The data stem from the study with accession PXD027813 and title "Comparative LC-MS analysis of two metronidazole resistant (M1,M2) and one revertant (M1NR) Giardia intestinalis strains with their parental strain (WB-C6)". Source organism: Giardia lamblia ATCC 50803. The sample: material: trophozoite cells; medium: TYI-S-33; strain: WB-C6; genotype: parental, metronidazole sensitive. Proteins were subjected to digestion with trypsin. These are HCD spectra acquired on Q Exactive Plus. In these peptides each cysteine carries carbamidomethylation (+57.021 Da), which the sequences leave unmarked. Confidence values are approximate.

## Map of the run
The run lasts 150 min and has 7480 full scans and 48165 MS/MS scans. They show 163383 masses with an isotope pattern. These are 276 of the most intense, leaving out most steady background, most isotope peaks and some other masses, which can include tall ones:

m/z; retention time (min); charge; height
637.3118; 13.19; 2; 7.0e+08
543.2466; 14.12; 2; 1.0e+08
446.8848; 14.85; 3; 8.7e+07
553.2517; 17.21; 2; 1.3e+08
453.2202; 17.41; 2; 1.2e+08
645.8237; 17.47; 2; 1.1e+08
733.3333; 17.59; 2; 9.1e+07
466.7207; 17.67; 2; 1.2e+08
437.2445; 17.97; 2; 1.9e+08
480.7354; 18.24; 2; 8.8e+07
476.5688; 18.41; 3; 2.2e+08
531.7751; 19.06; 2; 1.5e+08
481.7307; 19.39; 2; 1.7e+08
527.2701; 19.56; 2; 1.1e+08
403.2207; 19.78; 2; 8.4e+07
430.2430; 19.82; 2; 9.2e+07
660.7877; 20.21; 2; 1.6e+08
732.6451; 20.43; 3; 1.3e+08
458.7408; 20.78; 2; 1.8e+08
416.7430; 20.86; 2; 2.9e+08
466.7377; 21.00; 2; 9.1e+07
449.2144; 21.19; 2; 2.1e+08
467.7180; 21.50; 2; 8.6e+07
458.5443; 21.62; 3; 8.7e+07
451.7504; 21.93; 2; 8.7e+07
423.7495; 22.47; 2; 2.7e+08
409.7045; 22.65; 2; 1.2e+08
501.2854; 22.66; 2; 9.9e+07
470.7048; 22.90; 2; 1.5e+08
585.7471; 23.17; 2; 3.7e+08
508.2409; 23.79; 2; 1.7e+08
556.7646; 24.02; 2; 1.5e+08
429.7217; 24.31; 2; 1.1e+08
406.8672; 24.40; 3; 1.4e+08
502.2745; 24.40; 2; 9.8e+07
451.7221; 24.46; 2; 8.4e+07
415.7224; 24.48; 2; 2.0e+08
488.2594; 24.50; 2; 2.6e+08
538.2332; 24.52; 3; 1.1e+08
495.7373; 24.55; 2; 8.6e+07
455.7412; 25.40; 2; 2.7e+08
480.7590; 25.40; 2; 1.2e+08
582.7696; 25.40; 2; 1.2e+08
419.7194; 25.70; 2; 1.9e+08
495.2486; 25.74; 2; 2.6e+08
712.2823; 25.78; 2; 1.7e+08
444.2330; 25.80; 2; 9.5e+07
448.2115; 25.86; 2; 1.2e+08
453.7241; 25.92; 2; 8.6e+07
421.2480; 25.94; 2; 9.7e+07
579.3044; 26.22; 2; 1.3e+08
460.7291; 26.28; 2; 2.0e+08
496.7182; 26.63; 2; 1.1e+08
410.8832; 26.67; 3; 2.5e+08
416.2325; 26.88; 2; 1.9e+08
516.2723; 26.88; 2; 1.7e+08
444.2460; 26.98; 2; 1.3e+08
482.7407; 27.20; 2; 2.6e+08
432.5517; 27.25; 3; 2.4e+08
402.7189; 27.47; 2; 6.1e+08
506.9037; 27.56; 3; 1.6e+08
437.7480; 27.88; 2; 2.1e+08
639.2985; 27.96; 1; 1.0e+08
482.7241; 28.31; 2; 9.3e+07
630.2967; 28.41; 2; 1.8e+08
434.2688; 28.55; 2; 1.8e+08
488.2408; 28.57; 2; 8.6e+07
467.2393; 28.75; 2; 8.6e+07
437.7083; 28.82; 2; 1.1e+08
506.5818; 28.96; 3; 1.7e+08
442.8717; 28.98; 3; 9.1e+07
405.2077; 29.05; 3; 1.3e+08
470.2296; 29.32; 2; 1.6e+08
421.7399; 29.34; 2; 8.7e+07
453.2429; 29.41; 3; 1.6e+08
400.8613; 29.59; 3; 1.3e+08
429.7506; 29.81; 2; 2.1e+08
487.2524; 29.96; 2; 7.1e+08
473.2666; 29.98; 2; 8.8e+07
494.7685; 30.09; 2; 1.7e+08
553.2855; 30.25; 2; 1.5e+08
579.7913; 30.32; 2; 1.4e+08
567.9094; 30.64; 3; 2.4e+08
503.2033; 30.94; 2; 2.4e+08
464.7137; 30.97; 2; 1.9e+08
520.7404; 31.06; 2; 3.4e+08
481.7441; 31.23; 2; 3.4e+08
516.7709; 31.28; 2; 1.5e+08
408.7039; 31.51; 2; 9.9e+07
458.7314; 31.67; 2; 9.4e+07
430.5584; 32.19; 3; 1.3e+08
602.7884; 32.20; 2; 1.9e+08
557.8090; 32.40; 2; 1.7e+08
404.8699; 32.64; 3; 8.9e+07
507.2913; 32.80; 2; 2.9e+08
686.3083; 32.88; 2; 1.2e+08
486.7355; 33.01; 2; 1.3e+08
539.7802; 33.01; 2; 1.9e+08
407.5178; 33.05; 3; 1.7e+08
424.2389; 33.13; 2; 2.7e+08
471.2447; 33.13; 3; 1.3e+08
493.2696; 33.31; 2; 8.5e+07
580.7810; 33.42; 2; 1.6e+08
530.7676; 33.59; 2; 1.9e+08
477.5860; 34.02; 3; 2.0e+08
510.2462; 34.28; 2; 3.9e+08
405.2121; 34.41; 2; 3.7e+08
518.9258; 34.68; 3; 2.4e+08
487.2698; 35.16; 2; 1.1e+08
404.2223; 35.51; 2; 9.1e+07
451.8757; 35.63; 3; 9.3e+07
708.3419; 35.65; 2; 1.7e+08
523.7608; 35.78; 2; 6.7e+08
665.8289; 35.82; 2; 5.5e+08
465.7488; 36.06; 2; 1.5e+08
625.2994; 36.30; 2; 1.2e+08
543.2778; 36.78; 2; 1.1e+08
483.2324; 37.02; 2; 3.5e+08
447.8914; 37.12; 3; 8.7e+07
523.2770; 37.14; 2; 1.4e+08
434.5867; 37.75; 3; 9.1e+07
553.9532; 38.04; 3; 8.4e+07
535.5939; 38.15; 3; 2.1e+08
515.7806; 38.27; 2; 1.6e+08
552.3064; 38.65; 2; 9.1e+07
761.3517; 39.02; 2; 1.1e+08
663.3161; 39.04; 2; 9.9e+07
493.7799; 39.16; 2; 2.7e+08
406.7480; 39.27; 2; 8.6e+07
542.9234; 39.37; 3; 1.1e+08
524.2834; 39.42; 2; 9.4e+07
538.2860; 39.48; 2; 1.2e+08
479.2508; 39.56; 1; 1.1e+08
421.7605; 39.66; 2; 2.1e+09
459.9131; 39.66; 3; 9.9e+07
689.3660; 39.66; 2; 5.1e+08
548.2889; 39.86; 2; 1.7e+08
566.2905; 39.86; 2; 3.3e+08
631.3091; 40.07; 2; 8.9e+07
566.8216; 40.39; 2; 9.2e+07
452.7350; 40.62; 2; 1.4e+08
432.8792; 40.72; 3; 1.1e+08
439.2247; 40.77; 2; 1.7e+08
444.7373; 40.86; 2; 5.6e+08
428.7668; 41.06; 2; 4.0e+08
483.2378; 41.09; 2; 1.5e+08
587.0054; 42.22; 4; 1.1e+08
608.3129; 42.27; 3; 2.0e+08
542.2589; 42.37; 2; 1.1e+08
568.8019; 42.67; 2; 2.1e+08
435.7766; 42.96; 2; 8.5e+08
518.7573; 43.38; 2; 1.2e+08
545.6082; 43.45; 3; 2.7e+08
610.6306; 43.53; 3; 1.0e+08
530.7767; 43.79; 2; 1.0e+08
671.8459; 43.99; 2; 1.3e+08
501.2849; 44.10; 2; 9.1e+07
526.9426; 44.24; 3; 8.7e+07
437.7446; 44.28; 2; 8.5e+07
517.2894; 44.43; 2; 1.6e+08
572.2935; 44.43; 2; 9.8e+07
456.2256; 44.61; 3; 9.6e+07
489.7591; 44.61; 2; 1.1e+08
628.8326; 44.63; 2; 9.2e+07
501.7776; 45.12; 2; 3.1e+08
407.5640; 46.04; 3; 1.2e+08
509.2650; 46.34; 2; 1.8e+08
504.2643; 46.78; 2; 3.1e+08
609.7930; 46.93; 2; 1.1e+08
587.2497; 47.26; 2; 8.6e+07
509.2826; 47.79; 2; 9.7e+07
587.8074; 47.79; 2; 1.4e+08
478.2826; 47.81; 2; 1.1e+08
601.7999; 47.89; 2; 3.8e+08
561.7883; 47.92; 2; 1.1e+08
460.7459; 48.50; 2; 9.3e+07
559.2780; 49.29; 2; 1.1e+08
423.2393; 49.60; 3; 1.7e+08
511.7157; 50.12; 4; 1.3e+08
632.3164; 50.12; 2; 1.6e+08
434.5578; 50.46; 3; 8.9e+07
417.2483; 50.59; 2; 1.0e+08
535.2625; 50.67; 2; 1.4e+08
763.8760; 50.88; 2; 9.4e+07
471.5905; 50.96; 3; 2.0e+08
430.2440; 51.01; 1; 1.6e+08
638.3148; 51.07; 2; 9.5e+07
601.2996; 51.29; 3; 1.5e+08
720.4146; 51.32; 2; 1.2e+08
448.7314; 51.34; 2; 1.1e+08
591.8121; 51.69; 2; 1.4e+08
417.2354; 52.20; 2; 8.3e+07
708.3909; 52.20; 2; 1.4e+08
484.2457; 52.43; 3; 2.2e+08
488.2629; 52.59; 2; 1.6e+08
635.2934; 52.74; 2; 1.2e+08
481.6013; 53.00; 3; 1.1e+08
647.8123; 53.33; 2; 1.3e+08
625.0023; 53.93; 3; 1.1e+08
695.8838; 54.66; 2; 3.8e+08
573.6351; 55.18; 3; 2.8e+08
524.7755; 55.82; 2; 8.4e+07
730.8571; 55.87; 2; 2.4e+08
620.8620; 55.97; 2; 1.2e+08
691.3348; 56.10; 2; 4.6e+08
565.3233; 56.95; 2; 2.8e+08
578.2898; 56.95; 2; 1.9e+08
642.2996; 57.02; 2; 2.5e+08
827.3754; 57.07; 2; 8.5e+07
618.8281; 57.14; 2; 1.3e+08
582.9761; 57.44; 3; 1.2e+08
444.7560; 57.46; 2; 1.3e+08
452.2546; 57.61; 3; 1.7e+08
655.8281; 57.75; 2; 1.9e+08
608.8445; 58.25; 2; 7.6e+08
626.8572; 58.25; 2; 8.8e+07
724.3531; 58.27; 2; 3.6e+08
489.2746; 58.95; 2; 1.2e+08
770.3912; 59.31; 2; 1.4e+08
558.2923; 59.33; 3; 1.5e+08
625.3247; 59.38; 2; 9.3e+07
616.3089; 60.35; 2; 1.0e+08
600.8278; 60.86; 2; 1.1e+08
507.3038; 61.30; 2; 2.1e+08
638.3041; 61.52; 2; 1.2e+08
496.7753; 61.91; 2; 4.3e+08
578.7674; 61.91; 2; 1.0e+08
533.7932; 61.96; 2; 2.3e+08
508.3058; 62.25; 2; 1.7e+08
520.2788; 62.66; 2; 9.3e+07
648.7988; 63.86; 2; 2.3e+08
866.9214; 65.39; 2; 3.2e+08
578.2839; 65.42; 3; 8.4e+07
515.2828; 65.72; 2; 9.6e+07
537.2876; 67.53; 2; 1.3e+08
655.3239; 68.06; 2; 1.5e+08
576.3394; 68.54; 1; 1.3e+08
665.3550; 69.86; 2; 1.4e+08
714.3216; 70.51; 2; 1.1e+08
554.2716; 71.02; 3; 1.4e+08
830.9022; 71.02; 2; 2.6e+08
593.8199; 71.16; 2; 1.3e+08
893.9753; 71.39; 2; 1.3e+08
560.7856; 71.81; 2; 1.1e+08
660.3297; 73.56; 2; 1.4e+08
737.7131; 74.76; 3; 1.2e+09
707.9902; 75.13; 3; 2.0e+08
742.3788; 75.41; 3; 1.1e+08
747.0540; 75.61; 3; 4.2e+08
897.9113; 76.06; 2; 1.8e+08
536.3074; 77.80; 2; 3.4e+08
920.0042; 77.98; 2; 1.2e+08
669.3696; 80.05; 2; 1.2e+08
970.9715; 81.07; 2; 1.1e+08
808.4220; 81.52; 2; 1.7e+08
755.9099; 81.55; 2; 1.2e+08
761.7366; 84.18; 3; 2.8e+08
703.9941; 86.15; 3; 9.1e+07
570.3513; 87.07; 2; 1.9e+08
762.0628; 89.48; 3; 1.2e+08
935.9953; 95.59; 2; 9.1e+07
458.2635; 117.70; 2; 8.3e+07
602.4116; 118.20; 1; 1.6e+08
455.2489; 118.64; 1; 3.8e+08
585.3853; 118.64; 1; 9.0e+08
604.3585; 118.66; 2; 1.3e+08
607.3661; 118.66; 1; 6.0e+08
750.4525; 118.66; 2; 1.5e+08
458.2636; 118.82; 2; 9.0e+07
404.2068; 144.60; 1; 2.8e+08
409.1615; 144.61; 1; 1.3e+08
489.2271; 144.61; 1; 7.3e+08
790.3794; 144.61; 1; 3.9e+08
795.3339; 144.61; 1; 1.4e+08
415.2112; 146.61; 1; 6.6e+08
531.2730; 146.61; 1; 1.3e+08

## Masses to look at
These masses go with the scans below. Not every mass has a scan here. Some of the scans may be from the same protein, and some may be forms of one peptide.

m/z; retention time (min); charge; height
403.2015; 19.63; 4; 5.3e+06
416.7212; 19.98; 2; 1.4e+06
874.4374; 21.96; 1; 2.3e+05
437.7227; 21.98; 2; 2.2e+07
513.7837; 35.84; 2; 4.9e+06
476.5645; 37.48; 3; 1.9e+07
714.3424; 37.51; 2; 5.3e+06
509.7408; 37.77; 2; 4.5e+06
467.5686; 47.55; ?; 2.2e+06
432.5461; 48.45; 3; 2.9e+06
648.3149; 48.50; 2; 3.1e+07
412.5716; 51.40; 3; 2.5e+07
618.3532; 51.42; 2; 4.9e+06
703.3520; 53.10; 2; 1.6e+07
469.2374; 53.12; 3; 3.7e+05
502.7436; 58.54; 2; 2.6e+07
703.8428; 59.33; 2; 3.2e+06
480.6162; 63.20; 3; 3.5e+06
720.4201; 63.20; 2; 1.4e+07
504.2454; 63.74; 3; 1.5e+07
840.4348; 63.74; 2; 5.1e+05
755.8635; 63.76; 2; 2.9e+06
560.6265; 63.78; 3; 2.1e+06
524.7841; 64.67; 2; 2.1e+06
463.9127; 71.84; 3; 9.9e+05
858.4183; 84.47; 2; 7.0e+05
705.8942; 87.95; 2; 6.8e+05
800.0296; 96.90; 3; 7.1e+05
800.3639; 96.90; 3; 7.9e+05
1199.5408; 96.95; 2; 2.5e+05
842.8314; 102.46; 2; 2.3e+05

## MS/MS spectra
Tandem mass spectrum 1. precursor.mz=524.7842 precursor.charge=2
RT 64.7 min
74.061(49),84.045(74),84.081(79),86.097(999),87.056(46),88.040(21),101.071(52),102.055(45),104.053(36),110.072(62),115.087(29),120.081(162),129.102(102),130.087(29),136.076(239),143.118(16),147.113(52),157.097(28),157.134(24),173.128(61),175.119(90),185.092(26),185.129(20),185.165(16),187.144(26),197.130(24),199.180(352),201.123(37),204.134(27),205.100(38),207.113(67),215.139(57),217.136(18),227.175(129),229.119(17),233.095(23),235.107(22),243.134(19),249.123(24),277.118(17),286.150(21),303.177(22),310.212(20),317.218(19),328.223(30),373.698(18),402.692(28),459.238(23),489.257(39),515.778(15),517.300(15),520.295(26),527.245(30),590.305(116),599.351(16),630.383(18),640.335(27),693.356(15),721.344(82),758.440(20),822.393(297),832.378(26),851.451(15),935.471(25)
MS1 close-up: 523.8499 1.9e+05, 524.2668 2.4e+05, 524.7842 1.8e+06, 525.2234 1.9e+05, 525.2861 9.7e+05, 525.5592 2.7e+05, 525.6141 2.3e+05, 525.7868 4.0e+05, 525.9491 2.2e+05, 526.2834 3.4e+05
Annotation: {"74.06": "imm. T", "84.05": "imm. Q-NH3", "86.10": "imm. L/I", "101.07": "imm. Q", "104.05": "imm. M", "175.12": "y1+", "187.14": "LT-CO internal", "197.13": "LT-H2O internal", "199.18": "a2+", "205.10": "TM-CO internal", "215.14": "LT internal", "227.18": "b2+", "233.10": "TM internal", "286.15": "y2-NH3+", "303.18": "y2+", "310.21": "b3-H2O+", "328.22": "b3+", "402.69": "y6-H2O++", "459.24": "y7-H2O++", "489.26": "y3+", "515.78": "prec-H2O++", "590.31": "y4+", "721.34": "y5+", "822.39": "y6+", "935.47": "y7+"}
Hits: {"LLTMTWQR": "very strong"}

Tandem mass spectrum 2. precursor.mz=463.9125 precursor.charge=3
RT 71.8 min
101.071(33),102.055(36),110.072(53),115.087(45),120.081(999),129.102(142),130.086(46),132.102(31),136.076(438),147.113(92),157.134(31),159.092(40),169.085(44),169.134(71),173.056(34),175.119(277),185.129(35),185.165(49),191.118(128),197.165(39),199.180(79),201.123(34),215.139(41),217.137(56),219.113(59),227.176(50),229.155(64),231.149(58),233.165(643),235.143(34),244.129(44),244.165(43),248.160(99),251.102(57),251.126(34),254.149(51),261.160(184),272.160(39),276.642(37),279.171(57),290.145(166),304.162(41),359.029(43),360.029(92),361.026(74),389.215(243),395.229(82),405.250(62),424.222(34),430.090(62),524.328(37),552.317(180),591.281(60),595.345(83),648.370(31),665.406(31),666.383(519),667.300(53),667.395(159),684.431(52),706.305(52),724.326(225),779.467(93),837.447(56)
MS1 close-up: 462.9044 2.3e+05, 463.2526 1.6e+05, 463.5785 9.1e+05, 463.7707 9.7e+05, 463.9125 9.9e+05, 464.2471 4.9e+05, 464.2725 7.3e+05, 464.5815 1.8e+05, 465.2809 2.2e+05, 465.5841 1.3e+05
Annotation: {"120.08": "imm. F", "136.08": "imm. Y", "173.06": "GD internal", "175.12": "y1+", "233.17": "LF-CO internal", "261.16": "LF internal", "276.64": "y4++", "290.15": "y2+", "389.22": "y3+", "405.25": "b3+", "424.22": "YLF internal", "552.32": "b4+", "648.37": "b5-NH3+", "665.41": "b5+", "667.30": "y5+", "724.33": "y6+", "837.45": "b7+"}
Hits: {"KYLFLGDYVDR as its M+1 isotope": "very strong"}

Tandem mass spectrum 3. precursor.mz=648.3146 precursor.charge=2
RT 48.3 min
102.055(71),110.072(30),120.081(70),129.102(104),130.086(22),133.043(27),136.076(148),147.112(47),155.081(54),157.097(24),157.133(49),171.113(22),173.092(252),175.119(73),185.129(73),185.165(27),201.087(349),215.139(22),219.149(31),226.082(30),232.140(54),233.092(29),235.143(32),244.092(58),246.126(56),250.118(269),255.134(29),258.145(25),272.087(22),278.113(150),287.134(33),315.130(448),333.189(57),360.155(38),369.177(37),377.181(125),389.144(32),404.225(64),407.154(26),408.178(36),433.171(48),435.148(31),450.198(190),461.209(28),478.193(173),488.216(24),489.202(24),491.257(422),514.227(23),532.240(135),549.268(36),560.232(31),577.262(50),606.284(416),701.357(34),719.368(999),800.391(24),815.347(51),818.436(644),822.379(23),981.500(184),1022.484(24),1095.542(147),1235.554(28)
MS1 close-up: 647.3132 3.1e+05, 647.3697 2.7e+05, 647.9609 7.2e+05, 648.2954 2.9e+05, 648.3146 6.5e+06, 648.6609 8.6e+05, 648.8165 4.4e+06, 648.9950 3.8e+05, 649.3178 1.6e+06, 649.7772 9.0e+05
Annotation: {"102.06": "imm. E", "136.08": "imm. Y", "173.09": "a2+", "175.12": "y1+", "201.09": "b2+", "226.08": "EN-H2O internal", "232.14": "y2+", "244.09": "EN internal", "250.12": "NY-CO internal", "278.11": "NY internal", "287.13": "a3+", "315.13": "b3+", "333.19": "y3+", "377.18": "NYV internal", "389.14": "ENY-H2O internal", "404.23": "y4+", "407.15": "ENY internal", "450.20": "a4+", "478.19": "b4+", "491.26": "y5+", "549.27": "a5+", "560.23": "b5-NH3+", "577.26": "b5+", "606.28": "y6+", "701.36": "y7-H2O+", "719.37": "y7+", "818.44": "y8+", "981.50": "y9+", "1095.54": "y10+"}
Hits: {"AENYVLDSATGR": "very strong"}

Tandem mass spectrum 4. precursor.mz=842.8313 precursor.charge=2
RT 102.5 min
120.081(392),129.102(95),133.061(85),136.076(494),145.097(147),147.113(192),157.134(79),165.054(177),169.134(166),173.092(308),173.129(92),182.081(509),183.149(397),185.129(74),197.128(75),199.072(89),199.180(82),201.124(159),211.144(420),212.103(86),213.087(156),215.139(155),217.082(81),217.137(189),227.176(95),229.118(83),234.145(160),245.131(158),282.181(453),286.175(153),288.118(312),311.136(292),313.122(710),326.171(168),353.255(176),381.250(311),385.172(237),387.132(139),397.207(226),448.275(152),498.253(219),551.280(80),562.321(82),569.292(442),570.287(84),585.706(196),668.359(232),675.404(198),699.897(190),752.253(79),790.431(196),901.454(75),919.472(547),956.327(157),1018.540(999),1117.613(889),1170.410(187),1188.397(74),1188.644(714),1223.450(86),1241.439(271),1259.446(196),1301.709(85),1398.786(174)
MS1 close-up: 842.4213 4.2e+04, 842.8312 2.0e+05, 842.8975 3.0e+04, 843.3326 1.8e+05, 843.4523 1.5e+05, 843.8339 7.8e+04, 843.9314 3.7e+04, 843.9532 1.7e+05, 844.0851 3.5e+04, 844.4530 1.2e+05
Annotation: {"136.08": "imm. Y", "182.08": "y1+", "199.07": "b2-H2O+", "217.08": "b2+", "313.12": "y2+", "387.13": "b4-H2O+", "752.25": "b7-H2O+", "956.33": "b9+", "1170.41": "b11-H2O+", "1241.44": "b12-H2O+", "1259.45": "b12+"}
Hits: {"ESGMSDYEGMTALMY": "strong"}

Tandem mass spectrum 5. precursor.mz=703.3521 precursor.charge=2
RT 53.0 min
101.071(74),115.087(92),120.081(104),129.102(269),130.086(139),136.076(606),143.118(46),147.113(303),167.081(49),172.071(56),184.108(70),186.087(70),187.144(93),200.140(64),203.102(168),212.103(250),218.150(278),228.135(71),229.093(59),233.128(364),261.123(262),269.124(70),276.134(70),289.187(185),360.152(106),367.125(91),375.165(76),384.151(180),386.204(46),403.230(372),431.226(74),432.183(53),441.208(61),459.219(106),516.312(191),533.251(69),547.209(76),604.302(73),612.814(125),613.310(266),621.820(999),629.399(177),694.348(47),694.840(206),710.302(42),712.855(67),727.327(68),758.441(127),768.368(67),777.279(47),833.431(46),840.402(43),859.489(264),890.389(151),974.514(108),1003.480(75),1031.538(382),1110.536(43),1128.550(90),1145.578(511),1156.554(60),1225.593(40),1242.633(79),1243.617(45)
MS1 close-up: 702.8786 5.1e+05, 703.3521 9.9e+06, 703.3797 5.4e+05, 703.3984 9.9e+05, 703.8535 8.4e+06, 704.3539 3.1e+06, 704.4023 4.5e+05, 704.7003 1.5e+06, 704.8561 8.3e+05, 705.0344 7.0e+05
Annotation: {"129.10": "y1-H2O+", "130.09": "y1-NH3+", "136.08": "imm. Y", "147.11": "y1+", "172.07": "NG internal", "184.11": "PN-CO internal", "186.09": "NA internal", "200.14": "y2-H2O+", "212.10": "PN internal", "218.15": "y2+", "228.14": "IN internal", "233.13": "a2+", "261.12": "b2+", "269.12": "PNG internal", "289.19": "y3+", "375.17": "b3+", "384.15": "PNGD internal", "386.20": "y4-NH3+", "403.23": "y4+", "432.18": "b4+", "516.31": "y5+", "547.21": "b5+", "612.81": "y12-H2O++", "613.31": "y12-NH3++", "621.82": "y12++", "629.40": "y6+", "694.35": "prec-H2O++", "694.84": "prec-NH3++", "758.44": "y7+", "859.49": "y8+", "890.39": "b8+", "974.51": "y9+", "1003.48": "b9+", "1031.54": "y10+", "1128.55": "y11-NH3+", "1145.58": "y11+", "1242.63": "y12+"}
Hits: {"YPNGDTELINAAK": "very strong"}

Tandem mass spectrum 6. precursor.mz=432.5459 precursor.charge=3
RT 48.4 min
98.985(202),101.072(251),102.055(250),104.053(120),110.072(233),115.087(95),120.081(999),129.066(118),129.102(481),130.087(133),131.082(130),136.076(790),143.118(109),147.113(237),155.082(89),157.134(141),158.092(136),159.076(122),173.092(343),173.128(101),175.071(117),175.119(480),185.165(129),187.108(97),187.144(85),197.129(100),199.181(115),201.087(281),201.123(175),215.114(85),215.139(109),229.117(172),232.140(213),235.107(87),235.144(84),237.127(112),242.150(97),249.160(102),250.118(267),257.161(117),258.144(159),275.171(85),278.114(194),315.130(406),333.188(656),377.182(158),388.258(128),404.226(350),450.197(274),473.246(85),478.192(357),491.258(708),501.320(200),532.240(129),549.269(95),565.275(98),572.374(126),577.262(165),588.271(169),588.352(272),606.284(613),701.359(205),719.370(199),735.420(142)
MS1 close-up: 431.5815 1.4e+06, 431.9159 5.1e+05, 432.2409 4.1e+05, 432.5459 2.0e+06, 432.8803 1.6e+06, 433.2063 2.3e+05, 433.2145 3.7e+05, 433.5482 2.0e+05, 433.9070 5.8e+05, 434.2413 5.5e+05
Same neutral mass as scan 3, in a different charge state and at about the same time. The peaks in common include that scan's b5+, y1+, y2+, y3+, y4+, y5+, y6+ and y7+.
Annotation: {"102.06": "imm. E", "131.08": "SA-CO internal", "136.08": "imm. Y", "158.09": "y1-NH3+", "159.08": "SA internal", "173.09": "a2+", "175.12": "y1+", "201.09": "b2+", "201.12": "LD-CO internal", "215.11": "y2-NH3+", "229.12": "LD internal", "232.14": "y2+", "237.13": "y5-H2O++", "250.12": "NY-CO internal", "278.11": "NY internal", "315.13": "b3+", "333.19": "y3+", "377.18": "NYV internal", "404.23": "y4+", "450.20": "a4+", "473.25": "y5-H2O+", "478.19": "b4+", "491.26": "y5+", "549.27": "a5+", "577.26": "b5+", "588.27": "y6-H2O+", "606.28": "y6+", "701.36": "y7-H2O+", "719.37": "y7+"}
Hits: {"AENYVLDSATGR": "very strong"}

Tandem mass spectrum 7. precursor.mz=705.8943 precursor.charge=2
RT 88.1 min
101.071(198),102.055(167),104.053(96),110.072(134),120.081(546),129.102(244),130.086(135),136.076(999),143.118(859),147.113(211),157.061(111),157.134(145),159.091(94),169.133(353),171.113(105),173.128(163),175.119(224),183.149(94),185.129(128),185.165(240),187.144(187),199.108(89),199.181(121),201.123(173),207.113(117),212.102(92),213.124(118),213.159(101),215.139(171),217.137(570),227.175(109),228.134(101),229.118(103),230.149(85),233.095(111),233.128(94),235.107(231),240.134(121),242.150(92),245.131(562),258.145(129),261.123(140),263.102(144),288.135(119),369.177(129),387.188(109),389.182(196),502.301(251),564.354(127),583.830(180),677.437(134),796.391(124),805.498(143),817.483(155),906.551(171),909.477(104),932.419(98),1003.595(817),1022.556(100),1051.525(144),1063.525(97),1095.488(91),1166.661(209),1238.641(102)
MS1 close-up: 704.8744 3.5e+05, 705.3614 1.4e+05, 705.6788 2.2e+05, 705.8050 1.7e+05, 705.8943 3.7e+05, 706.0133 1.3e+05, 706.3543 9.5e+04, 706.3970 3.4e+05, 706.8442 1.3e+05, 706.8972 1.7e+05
Annotation: {"101.07": "imm. Q", "104.05": "imm. M", "136.08": "imm. Y", "175.12": "y1+", "217.14": "a2+", "245.13": "b2+", "502.30": "y8++", "564.35": "y4+", "583.83": "y9++", "677.44": "y5+", "805.50": "y6+", "906.55": "y7+", "1003.60": "y8+", "1166.66": "y9+"}
Hits: {"LMYPTQIYLIR": "very strong"}

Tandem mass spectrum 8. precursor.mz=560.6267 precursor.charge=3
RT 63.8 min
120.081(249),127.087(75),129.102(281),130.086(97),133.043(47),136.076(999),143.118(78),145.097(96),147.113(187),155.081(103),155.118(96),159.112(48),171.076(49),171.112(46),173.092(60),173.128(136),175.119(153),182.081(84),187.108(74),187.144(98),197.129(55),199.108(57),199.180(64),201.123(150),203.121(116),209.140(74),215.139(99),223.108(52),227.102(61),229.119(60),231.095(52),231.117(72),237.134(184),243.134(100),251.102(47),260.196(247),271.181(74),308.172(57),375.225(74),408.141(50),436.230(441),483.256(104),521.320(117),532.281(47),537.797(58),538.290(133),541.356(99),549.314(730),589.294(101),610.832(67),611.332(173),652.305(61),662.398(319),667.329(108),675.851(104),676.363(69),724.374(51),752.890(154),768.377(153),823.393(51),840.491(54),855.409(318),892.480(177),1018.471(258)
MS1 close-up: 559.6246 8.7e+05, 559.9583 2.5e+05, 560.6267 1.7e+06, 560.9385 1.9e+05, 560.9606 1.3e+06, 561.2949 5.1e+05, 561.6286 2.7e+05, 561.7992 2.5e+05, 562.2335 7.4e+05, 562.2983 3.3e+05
Annotation: {"129.10": "y1-H2O+", "130.09": "y1-NH3+", "136.08": "imm. Y", "143.12": "VA-CO internal", "147.11": "y1+", "171.11": "VA internal", "201.12": "DI-CO internal", "209.14": "a2+", "223.11": "YS-CO internal", "229.12": "DI internal", "231.10": "TE internal", "237.13": "b2+", "251.10": "YS internal", "260.20": "y2+", "308.17": "b3+", "375.23": "y3+", "408.14": "EYD internal", "436.23": "b4+", "521.32": "a5+", "538.29": "y4+", "549.31": "b5+", "662.40": "b6+", "667.33": "y5+", "768.38": "y6+", "855.41": "y7+", "1018.47": "y8+"}
Hits: {"HVAQLLYSTEYDIK": "very strong"}

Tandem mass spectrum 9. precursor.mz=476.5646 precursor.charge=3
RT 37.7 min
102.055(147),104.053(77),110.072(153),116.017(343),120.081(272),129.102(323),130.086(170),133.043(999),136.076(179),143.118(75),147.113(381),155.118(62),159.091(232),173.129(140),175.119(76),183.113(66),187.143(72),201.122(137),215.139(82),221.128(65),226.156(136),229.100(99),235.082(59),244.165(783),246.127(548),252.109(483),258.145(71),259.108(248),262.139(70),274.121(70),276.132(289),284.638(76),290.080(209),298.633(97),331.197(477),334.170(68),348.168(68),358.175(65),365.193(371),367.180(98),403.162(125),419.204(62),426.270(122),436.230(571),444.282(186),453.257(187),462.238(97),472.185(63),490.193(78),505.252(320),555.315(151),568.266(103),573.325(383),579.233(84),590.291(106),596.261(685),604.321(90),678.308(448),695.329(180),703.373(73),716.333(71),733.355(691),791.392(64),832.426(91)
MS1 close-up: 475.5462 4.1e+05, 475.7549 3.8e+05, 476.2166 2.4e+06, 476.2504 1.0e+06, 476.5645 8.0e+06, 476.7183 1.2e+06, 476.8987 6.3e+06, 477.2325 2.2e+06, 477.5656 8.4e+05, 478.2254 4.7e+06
Annotation: {"102.06": "imm. E", "110.07": "imm. H", "129.10": "y1-H2O+", "130.09": "y1-NH3+", "133.04": "imm. C(cam)", "147.11": "y1+", "173.13": "LS-CO internal", "183.11": "LS-H2O internal", "201.12": "LS internal", "226.16": "y2-H2O+", "235.08": "b2-NH3+", "244.17": "y2+", "252.11": "b2+", "290.08": "CE internal", "298.63": "b5++", "331.20": "y3+", "348.17": "b6++", "358.18": "y6-H2O++", "365.19": "b3+", "367.18": "y6++", "403.16": "CEL internal", "419.20": "b4-NH3+", "426.27": "y4-H2O+", "436.23": "b4+", "444.28": "y4+", "490.19": "CELS internal", "555.32": "y5-H2O+", "568.27": "a5+", "573.33": "y5+", "579.23": "b5-NH3+", "596.26": "b5+", "678.31": "b6-NH3+", "695.33": "b6+", "716.33": "y6-NH3+", "733.36": "y6+", "832.43": "y7+"}
Hits: {"NHIACVCELSPK": "very strong"}

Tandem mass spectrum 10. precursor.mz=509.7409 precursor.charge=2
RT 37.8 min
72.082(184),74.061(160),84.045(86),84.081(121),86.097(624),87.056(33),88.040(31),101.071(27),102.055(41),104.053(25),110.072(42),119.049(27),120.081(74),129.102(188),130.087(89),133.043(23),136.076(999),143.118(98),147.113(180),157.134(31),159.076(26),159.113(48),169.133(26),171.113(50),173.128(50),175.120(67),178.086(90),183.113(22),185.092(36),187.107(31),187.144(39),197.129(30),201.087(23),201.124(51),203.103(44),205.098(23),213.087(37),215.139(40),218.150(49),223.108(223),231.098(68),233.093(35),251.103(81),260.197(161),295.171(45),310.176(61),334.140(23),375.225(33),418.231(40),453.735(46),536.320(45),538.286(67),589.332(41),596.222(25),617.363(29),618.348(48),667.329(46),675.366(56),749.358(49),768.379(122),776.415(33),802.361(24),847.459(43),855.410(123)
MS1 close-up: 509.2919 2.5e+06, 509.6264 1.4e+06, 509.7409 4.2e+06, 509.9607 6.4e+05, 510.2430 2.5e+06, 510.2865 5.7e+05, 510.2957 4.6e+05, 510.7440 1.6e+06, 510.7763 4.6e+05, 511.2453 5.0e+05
Against scan 8, this peptide measures about 661.39 Da lighter. Recurring here: that scan's y1+, y2+, y3+, y4+, y5+, y6+ and y7+.
Annotation: {"74.06": "imm. T", "84.05": "imm. E-H2O", "84.08": "imm. K-NH3", "86.10": "imm. L/I", "88.04": "imm. D", "102.06": "imm. E", "129.10": "y1-H2O+", "130.09": "y1-NH3+", "136.08": "imm. Y", "147.11": "y1+", "203.10": "TE-CO internal", "213.09": "TE-H2O internal", "223.11": "a2+", "231.10": "TE internal", "233.09": "b2-H2O+", "251.10": "b2+", "260.20": "y2+", "334.14": "b3-H2O+", "375.23": "y3+", "538.29": "y4+", "667.33": "y5+", "768.38": "y6+", "855.41": "y7+"}
Hits: {"YSTEYDIK": "very strong"}

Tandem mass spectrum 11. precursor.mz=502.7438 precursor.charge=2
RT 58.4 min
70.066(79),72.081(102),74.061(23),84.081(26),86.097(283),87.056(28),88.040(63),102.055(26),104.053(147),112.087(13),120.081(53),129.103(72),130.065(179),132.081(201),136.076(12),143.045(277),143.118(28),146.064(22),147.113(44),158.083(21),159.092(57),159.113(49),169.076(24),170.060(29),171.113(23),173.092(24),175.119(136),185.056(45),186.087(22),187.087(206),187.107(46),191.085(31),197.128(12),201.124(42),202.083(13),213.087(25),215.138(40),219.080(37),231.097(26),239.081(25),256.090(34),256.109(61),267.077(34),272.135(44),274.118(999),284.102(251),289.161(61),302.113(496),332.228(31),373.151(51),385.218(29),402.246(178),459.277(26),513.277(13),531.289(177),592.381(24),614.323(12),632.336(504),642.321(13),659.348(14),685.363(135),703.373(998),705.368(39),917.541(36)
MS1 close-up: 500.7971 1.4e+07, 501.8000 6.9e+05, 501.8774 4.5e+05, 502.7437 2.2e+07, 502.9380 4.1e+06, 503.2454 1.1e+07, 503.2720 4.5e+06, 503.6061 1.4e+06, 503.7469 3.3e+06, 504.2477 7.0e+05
Annotation: {"74.06": "imm. T", "86.10": "imm. L/I", "87.06": "imm. N", "88.04": "a1+", "102.06": "imm. E", "112.09": "imm. R-NH3", "159.09": "imm. W", "173.09": "AT internal", "175.12": "y1+", "213.09": "TE-H2O internal", "231.10": "TE internal", "272.14": "y2-NH3+", "274.12": "a2+", "284.10": "b2-H2O+", "289.16": "y2+", "302.11": "b2+", "373.15": "b3+", "385.22": "y3-NH3+", "402.25": "y3+", "513.28": "y4-H2O+", "531.29": "y4+", "614.32": "y5-H2O+", "632.34": "y5+", "685.36": "y6-H2O+", "703.37": "y6+"}
Hits: {"DWATELNR": "very strong"}

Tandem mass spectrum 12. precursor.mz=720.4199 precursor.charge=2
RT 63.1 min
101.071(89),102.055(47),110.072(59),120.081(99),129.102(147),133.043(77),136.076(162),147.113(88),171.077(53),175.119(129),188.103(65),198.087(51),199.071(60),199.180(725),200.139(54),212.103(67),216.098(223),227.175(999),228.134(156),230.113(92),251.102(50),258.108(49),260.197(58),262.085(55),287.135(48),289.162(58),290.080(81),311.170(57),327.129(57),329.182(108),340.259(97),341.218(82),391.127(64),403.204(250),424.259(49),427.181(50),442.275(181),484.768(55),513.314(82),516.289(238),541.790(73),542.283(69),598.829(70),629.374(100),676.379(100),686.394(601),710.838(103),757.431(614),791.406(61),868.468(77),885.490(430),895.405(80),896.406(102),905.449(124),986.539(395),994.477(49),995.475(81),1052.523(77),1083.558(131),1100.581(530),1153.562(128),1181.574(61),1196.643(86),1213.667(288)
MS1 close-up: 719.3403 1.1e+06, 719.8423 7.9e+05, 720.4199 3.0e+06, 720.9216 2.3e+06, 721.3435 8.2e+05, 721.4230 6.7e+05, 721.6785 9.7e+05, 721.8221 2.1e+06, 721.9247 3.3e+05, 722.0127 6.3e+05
Annotation: {"101.07": "imm. Q", "175.12": "y1+", "188.10": "NT-CO internal", "198.09": "NT-H2O internal", "199.18": "a2+", "200.14": "LN-CO internal", "212.10": "TQ-H2O internal", "216.10": "NT internal", "227.18": "b2+", "228.13": "LN internal", "230.11": "TQ internal", "289.16": "y2+", "311.17": "LNT-H2O internal", "329.18": "LNT internal", "340.26": "b3+", "341.22": "LLN internal", "403.20": "y3+", "484.77": "y9-H2O++", "516.29": "y4+", "541.79": "y10-H2O++", "542.28": "y10-NH3++", "629.37": "y5+", "686.39": "y6+", "757.43": "y7+", "868.47": "y8-NH3+", "885.49": "y8+", "986.54": "y9+", "1083.56": "y10-NH3+", "1100.58": "y10+", "1196.64": "y11-NH3+", "1213.67": "y11+"}
Hits: {"ILLNTQAGLINNR": "very strong"}

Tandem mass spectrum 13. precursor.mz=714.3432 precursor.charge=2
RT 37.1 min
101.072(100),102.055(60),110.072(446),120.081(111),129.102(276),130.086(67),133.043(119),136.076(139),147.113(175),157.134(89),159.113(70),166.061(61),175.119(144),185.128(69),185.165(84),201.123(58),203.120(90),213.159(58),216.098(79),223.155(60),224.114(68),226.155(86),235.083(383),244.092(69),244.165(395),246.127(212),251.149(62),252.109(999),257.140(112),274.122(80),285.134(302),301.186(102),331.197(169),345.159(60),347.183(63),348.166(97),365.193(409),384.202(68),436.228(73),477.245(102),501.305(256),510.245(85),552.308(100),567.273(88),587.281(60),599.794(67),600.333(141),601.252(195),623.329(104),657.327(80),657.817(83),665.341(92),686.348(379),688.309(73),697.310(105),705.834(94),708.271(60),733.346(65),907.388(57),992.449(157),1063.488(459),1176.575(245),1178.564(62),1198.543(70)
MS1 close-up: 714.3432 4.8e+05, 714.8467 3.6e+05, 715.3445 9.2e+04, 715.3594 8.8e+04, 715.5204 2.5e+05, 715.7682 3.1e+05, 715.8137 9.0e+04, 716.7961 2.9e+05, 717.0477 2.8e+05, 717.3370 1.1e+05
The same neutral mass as scan 9, at another charge. Shared peaks include that scan's b2+, b3+, b4+, b6++, y1+, y2+, y3+ and y6+.
Annotation: {"102.06": "imm. E", "110.07": "imm. H", "129.10": "y1-H2O+", "130.09": "y1-NH3+", "133.04": "imm. C(cam)", "147.11": "y1+", "157.13": "IA-CO internal", "185.13": "IA internal", "201.12": "LS internal", "223.16": "HI-CO internal", "224.11": "a2+", "226.16": "y2-H2O+", "235.08": "b2-NH3+", "244.17": "y2+", "251.15": "HI internal", "252.11": "b2+", "331.20": "y3+", "345.16": "IAC internal", "347.18": "b3-H2O+", "348.17": "b6++", "365.19": "b3+", "436.23": "b4+", "657.33": "y11++", "705.83": "prec-NH3++", "733.35": "y6+", "992.45": "y8+", "1063.49": "y9+", "1176.58": "y10+"}
Hits: {"NHIACVCELSPK": "very strong"}

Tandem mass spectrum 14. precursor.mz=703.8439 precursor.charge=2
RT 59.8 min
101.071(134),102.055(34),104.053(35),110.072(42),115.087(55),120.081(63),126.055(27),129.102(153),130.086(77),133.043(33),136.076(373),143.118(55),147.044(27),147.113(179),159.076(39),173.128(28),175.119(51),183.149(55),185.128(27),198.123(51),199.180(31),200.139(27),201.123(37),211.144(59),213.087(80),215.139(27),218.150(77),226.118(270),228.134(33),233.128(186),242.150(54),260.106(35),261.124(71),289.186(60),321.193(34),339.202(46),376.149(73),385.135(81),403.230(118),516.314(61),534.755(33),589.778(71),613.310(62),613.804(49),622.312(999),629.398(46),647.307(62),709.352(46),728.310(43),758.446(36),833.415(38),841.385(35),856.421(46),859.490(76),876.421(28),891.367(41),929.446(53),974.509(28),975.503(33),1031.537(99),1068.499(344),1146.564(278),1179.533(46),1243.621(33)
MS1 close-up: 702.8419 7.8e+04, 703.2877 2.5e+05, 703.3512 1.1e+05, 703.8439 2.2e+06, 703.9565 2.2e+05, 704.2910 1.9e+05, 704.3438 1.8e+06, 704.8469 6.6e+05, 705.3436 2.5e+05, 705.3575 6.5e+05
Relative to scan 5, the neutral mass is about 0.98 Da heavier. The peaks in common include that scan's y3+, y4+, y5+, y6+, y7+, y8+, y9+ and y10+. Moved by the same mass, divided by the ion's charge: that scan's b3+ to 376.15, b8+ to 891.37, y11+ to 1146.56, y12+ to 1243.62, y12++ to 622.31.
Annotation: {"102.06": "imm. E", "129.10": "y1-H2O+", "130.09": "y1-NH3+", "136.08": "imm. Y", "147.11": "y1+", "200.14": "y2-H2O+", "201.12": "y2-NH3+", "213.09": "PN(deam) internal", "218.15": "y2+", "228.13": "IN internal", "233.13": "a2+", "261.12": "b2+", "289.19": "y3+", "376.15": "b3+", "385.14": "PN(deam)GD internal", "403.23": "y4+", "516.31": "y5+", "613.31": "y12-H2O++", "613.80": "y12-NH3++", "622.31": "y12++", "629.40": "y6+", "758.45": "y7+", "859.49": "y8+", "891.37": "b8+", "974.51": "y9+", "1031.54": "y10+", "1146.56": "y11+", "1243.62": "y12+"}
Hits: {"YPN(deam)GDTELINAAK": "very strong"}

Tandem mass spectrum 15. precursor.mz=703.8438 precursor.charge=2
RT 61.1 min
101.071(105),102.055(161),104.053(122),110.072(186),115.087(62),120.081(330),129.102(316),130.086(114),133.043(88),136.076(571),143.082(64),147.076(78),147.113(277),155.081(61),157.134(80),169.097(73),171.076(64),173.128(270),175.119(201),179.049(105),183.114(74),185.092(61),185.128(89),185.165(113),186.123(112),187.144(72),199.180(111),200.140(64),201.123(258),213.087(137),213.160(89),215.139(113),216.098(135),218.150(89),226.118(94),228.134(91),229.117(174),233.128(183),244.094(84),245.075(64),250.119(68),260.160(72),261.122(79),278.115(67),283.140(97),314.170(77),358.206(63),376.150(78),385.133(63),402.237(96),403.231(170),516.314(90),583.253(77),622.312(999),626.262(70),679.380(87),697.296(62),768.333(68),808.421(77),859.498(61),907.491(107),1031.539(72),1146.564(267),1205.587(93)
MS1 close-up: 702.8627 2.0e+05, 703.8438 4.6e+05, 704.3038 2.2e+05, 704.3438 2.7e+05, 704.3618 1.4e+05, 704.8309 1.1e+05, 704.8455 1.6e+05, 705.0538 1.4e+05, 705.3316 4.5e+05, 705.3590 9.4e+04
The same precursor as scan 14. Recurring here: that scan's b3+, y1+, y2+, y4+, y5+, y10+, y11+ and y12++.
Annotation: {"102.06": "imm. E", "129.10": "y1-H2O+", "130.09": "y1-NH3+", "136.08": "imm. Y", "147.11": "y1+", "200.14": "y2-H2O+", "201.12": "y2-NH3+", "218.15": "y2+", "233.13": "a2+", "261.12": "b2+", "376.15": "b3+", "385.13": "PN(deam)GD internal", "403.23": "y4+", "516.31": "y5+", "622.31": "y12++", "1031.54": "y10+", "1146.56": "y11+"}
Hits: {"YPN(deam)GDTELINAAK": "very strong"}

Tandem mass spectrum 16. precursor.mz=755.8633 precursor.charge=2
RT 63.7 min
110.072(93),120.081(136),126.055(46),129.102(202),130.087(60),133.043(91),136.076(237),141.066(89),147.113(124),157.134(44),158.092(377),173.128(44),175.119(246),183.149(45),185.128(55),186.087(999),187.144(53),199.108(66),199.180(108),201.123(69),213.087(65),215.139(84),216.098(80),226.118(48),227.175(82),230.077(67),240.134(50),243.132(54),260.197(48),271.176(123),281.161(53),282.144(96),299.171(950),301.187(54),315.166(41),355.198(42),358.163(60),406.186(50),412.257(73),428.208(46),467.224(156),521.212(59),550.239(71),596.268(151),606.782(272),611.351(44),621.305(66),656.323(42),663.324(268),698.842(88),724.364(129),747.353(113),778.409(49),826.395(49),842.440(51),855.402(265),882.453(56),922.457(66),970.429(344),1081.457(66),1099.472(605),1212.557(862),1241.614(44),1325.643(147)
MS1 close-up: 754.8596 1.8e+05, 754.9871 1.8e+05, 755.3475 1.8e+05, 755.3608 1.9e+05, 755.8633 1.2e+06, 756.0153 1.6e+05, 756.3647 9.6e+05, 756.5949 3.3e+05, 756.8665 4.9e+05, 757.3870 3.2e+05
Annotation: {"136.08": "imm. Y", "157.13": "AI-CO internal", "158.09": "a2+", "175.12": "y1+", "185.13": "AI internal", "186.09": "b2+", "199.18": "IL-CO internal", "215.14": "LE-CO internal", "227.18": "IL internal", "243.13": "LE internal", "271.18": "a3+", "281.16": "b3-H2O+", "282.14": "b3-NH3+", "299.17": "b3+", "358.16": "LED internal", "412.26": "b4+", "428.21": "y6++", "467.22": "y3+", "550.24": "y8++", "596.27": "y4+", "606.78": "y9++", "656.32": "b6+", "663.32": "y10++", "698.84": "y11++", "724.36": "y5+", "747.35": "prec-NH3++", "855.40": "y6+", "970.43": "y7+", "1081.46": "y8-H2O+", "1099.47": "y8+", "1212.56": "y9+", "1325.64": "y10+"}
Hits: {"NAILEDMKEYER": "very strong"}

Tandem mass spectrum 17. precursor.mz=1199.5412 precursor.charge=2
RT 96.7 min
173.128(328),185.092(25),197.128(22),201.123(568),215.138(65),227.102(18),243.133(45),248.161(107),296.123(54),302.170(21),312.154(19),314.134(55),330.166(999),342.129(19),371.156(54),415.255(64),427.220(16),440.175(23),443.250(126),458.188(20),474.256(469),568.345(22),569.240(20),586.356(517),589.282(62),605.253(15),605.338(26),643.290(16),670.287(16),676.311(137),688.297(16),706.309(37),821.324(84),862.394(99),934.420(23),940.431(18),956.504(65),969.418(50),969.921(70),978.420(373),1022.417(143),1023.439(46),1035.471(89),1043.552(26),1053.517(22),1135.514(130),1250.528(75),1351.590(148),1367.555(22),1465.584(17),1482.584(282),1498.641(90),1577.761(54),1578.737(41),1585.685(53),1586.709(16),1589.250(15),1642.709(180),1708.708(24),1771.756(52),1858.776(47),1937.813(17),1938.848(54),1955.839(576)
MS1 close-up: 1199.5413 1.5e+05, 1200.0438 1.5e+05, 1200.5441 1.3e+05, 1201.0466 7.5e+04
Annotation: {"173.13": "a2+", "185.09": "PS internal", "201.12": "b2+", "215.14": "IE-CO internal", "227.10": "PE internal", "243.13": "IE internal", "248.16": "y2+", "296.12": "PSE-H2O internal", "302.17": "a3+", "312.15": "b3-H2O+", "314.13": "PSE internal", "330.17": "b3+", "342.13": "DPE internal", "371.16": "PSEG internal", "415.26": "a4+", "427.22": "EIPS internal", "443.25": "b4+", "458.19": "PSEGS internal", "474.26": "y4+", "589.28": "y5+", "605.25": "PSEGSF internal", "676.31": "y6+", "862.39": "y7+", "969.42": "y17-H2O++", "969.92": "y17-H2O++ M+1", "978.42": "y17++", "1022.42": "y8+", "1135.51": "y9+", "1250.53": "y10+", "1351.59": "y11+", "1498.64": "y12+", "1585.69": "y13+", "1642.71": "y14+", "1771.76": "y15+", "1858.78": "y16+", "1937.81": "y17-H2O+", "1955.84": "y17+"}
Hits: {"SIEIPSEGSFTDLCWSDPETK": "very strong"}

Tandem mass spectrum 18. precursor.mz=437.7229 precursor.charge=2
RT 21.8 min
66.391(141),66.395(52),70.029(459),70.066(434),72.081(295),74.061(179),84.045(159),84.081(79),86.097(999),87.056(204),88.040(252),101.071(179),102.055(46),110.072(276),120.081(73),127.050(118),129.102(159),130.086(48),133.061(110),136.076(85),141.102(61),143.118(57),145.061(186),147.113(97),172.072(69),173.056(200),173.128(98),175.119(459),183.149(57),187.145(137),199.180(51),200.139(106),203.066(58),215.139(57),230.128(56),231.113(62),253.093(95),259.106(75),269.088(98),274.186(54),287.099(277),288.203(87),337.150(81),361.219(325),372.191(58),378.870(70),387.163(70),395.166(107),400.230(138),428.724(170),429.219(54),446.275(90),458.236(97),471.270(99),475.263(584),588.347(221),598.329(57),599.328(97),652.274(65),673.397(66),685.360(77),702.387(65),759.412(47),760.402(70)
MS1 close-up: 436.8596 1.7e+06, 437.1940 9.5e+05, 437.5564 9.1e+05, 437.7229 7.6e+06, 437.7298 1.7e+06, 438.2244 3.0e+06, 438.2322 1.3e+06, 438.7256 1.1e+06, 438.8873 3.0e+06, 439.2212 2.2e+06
Annotation: {"72.08": "imm. V", "86.10": "imm. L/I", "87.06": "imm. N", "88.04": "a1+", "145.06": "a2+", "172.07": "GN internal", "173.06": "b2+", "175.12": "y1+", "259.11": "a3+", "269.09": "b3-H2O+", "274.19": "y2+", "287.10": "b3+", "361.22": "y3+", "458.24": "y4-NH3+", "475.26": "y4+", "588.35": "y5+", "685.36": "y6-NH3+", "702.39": "y6+", "759.41": "y7+"}
Hits: {"N(deam)GNLNSVR": "very strong"}

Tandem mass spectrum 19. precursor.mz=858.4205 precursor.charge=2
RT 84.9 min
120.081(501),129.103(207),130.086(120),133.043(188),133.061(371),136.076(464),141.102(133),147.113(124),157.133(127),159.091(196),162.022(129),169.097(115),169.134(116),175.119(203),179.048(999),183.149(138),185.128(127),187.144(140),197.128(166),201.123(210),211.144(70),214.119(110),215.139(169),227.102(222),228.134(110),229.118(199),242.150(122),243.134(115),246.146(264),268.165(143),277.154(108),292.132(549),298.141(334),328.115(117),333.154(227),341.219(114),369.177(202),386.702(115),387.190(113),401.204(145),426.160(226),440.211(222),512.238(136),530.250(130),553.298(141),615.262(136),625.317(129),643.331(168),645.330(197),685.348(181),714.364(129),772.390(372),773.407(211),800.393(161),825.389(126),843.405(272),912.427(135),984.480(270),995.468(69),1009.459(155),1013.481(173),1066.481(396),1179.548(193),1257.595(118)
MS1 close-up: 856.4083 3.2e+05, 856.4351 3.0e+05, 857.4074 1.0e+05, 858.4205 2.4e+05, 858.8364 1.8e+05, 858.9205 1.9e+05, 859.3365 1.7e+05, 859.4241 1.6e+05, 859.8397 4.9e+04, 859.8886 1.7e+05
Annotation: {"133.06": "y1+", "214.12": "AAA internal", "228.13": "y2-H2O+", "229.12": "y2-NH3+", "246.15": "y2+", "268.17": "b3-H2O+", "298.14": "PEA internal", "369.18": "PEAA internal", "401.20": "b4+", "512.24": "b5-H2O+", "530.25": "b5+", "553.30": "PEAAAI internal", "625.32": "b6-H2O+", "643.33": "b6+", "685.35": "y7+", "714.36": "b7+", "825.39": "b8-H2O+", "843.41": "b8+", "912.43": "b9-H2O+", "984.48": "y10-H2O+", "1013.48": "b10-H2O+", "1257.60": "b12+"}
Hits: {"ATLDELAESTPEAAAIN": "very strong"}

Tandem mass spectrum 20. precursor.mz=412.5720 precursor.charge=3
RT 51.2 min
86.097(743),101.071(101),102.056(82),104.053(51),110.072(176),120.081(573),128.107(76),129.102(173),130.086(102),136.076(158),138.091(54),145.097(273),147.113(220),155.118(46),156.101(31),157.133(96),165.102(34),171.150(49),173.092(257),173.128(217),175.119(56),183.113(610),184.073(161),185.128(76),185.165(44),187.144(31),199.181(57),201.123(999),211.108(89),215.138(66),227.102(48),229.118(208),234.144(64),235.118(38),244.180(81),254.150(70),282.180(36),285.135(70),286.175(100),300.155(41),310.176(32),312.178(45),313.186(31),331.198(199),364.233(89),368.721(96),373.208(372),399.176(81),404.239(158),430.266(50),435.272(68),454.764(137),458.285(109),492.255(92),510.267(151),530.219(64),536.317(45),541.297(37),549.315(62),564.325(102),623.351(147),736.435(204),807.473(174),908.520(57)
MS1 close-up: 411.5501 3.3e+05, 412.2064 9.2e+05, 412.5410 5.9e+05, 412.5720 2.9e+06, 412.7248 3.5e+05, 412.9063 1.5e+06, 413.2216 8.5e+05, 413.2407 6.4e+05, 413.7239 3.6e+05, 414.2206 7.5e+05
Annotation: {"86.10": "imm. L/I", "102.06": "a1+", "110.07": "imm. H", "129.10": "y1-H2O+", "130.09": "y1-NH3+", "145.10": "TA-CO internal", "147.11": "y1+", "157.13": "AL-CO internal", "173.09": "TA internal", "185.13": "AL internal", "201.12": "a2+", "211.11": "b2-H2O+", "227.10": "PE internal", "229.12": "b2+", "235.12": "HP internal", "286.18": "TAL internal", "310.18": "b3-H2O+", "312.18": "y5++", "364.23": "LLH internal", "368.72": "y6++", "373.21": "y3+", "404.24": "y7++", "435.27": "ALLH internal", "454.76": "y8++", "492.26": "y4-H2O+", "510.27": "y4+", "623.35": "y5+", "736.44": "y6+", "807.47": "y7+", "908.52": "y8+"}
Hits: {"EVVTALLHPEK": "very strong"}

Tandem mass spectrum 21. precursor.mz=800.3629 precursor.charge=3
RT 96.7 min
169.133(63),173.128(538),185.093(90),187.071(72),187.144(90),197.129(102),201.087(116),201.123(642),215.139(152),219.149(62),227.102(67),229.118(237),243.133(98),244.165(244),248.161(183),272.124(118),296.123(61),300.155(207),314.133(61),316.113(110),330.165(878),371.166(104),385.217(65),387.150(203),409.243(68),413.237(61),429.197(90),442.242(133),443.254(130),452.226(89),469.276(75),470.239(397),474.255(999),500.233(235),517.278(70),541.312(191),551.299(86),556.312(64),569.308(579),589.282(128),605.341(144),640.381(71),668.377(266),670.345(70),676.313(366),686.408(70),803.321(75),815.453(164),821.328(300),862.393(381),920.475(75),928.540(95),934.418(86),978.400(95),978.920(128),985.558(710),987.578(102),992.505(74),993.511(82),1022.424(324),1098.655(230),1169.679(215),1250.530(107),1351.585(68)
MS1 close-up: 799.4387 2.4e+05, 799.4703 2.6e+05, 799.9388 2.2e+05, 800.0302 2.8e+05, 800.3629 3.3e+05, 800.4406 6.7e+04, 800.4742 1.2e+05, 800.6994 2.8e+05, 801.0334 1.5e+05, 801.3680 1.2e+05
Annotation: {"173.13": "a2+", "185.09": "PS internal", "187.07": "EG internal", "201.12": "b2+", "215.14": "IE-CO internal", "227.10": "PE internal", "229.12": "y4-NH3++", "243.13": "IE internal", "248.16": "y2+", "296.12": "PSE-H2O internal", "314.13": "PSE internal", "330.17": "b3+", "443.25": "b4+", "474.26": "y4+", "589.28": "y5+", "676.31": "y6+", "862.39": "y7+", "1022.42": "y8+", "1250.53": "y10+", "1351.59": "y11+"}
Hits: {"SIEIPSEGSFTDLCWSDPETK as its M+1 isotope": "very strong"}

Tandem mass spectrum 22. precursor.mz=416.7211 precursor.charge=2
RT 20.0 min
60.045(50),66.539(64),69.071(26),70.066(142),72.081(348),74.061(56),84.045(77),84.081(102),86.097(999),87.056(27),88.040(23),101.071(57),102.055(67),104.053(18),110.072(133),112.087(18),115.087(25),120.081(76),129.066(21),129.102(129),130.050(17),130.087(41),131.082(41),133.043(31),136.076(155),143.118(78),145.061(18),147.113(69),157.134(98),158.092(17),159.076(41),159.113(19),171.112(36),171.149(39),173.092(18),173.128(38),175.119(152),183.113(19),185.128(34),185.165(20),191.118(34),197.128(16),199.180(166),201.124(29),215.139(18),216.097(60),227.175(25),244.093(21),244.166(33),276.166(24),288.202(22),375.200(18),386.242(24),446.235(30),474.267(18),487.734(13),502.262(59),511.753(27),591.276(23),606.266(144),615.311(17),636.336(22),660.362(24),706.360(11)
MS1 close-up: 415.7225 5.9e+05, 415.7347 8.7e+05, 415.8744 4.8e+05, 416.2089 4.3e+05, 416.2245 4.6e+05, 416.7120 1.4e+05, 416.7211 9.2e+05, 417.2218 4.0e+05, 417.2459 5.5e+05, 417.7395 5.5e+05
Annotation: {"84.05": "imm. E-H2O", "86.10": "imm. L/I", "102.06": "imm. E", "112.09": "imm. R-NH3", "133.04": "imm. C(cam)", "158.09": "y1-NH3+", "175.12": "y1+", "199.18": "a2+", "227.18": "b2+", "375.20": "y3+", "446.24": "y4+", "606.27": "y5+"}
Hits: {"LICAAER": "weak"}

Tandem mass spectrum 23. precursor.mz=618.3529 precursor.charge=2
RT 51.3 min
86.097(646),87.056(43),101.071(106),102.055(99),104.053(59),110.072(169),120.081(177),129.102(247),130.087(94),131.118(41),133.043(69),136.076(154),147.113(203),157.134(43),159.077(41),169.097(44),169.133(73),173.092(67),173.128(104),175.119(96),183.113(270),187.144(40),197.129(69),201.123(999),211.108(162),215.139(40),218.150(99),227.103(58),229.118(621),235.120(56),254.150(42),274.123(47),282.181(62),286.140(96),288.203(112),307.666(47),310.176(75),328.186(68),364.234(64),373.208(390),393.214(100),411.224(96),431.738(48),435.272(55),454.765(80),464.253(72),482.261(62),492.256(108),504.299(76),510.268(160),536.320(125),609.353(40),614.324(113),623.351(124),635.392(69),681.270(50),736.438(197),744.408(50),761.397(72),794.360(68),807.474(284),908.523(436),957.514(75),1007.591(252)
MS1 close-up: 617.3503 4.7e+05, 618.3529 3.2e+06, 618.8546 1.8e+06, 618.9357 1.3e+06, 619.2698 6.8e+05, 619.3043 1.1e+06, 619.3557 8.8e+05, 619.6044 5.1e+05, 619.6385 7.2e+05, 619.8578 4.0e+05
The same neutral mass as scan 20, in a different charge state and at about the same time. The peaks in common include scan 20's y1+, y3+, y4+, y5+, y6+, y7+, y8+ and y8++.
Annotation: {"86.10": "imm. L/I", "102.06": "a1+", "110.07": "imm. H", "129.10": "y1-H2O+", "130.09": "y1-NH3+", "147.11": "y1+", "173.09": "TA internal", "201.12": "a2+", "211.11": "b2-H2O+", "227.10": "PE internal", "229.12": "b2+", "235.12": "HP internal", "310.18": "b3-H2O+", "328.19": "b3+", "364.23": "LLH internal", "373.21": "y3+", "411.22": "b4-H2O+", "435.27": "ALLH internal", "454.77": "y8++", "482.26": "b5-H2O+", "492.26": "y4-H2O+", "504.30": "y9++", "510.27": "y4+", "609.35": "prec-H2O++", "623.35": "y5+", "736.44": "y6+", "807.47": "y7+", "908.52": "y8+", "1007.59": "y9+"}
Hits: {"EVVTALLHPEK": "very strong"}

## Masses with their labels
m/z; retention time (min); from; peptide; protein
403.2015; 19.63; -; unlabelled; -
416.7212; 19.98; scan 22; LICAAER (only a guess); Ankyrin repeat protein 1 (A8B820), if the peptide is right
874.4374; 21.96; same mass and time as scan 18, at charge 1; N(deam)GNLNSVR; Ankyrin repeat protein 1 (A8B820)
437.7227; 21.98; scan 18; N(deam)GNLNSVR; Ankyrin repeat protein 1 (A8B820)
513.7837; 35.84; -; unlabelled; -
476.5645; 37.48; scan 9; NHIACVCELSPK; Ankyrin repeat protein 1 (A8B820)
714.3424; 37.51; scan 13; NHIACVCELSPK; Ankyrin repeat protein 1 (A8B820)
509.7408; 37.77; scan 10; YSTEYDIK; Ankyrin repeat protein 1 (A8B820)
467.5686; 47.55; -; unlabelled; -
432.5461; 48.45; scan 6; AENYVLDSATGR; Ankyrin repeat protein 1 (A8B820)
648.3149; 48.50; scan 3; AENYVLDSATGR; Ankyrin repeat protein 1 (A8B820)
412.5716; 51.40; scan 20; EVVTALLHPEK; Ankyrin repeat protein 1 (A8B820)
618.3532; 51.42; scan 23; EVVTALLHPEK; Ankyrin repeat protein 1 (A8B820)
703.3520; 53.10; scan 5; YPNGDTELINAAK; Ankyrin repeat protein 1 (A8B820)
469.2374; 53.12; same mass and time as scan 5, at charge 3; YPNGDTELINAAK; Ankyrin repeat protein 1 (A8B820)
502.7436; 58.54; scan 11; DWATELNR; Ankyrin repeat protein 1 (A8B820)
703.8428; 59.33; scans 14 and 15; YPN(deam)GDTELINAAK; Ankyrin repeat protein 1 (A8B820)
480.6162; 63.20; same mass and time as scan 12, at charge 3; ILLNTQAGLINNR; Ankyrin repeat protein 1 (A8B820)
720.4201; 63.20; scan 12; ILLNTQAGLINNR; Ankyrin repeat protein 1 (A8B820)
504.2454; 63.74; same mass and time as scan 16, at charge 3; NAILEDMKEYER; Ankyrin repeat protein 1 (A8B820)
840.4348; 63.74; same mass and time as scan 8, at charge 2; HVAQLLYSTEYDIK; Ankyrin repeat protein 1 (A8B820)
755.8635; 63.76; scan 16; NAILEDMKEYER; Ankyrin repeat protein 1 (A8B820)
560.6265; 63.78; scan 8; HVAQLLYSTEYDIK; Ankyrin repeat protein 1 (A8B820)
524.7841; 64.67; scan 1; LLTMTWQR; Serine/threonine-protein phosphatase (A8BLT6)
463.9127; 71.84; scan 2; KYLFLGDYVDR as its M+1 isotope; Serine/threonine-protein phosphatase (A8BLT6)
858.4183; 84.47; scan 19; ATLDELAESTPEAAAIN; Ankyrin repeat protein 1 (A8B820)
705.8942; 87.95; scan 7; LMYPTQIYLIR; Serine/threonine-protein phosphatase (A8BLT6)
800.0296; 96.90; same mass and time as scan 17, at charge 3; SIEIPSEGSFTDLCWSDPETK; Serine/threonine-protein phosphatase (A8BLT6)
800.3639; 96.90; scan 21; SIEIPSEGSFTDLCWSDPETK as its M+1 isotope; Serine/threonine-protein phosphatase (A8BLT6)
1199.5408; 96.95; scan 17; SIEIPSEGSFTDLCWSDPETK; Serine/threonine-protein phosphatase (A8BLT6)
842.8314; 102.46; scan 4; ESGMSDYEGMTALMY; Ankyrin repeat protein 1 (A8B820)

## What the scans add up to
- Scans 1, 2, 7, 17 and 21: 4 peptides of Serine/threonine-protein phosphatase (GL50803_0014311, A8BLT6). These scans cover residues 7-14, 107-117, 133-143 and 214-234 of its 339 residues.
- Scans 3, 4, 5, 6, 8, 9, 10, 11, 12, 13, 14, 15, 16, 18, 19, 20 and 23: 12 peptides of Ankyrin repeat protein 1 (GL50803_0017060, A8B820). These scans cover residues 401-417, 425-470, 482-508, 516-526, 579-592 and 601-620 of its 623 residues. Scan 22 may belong here too.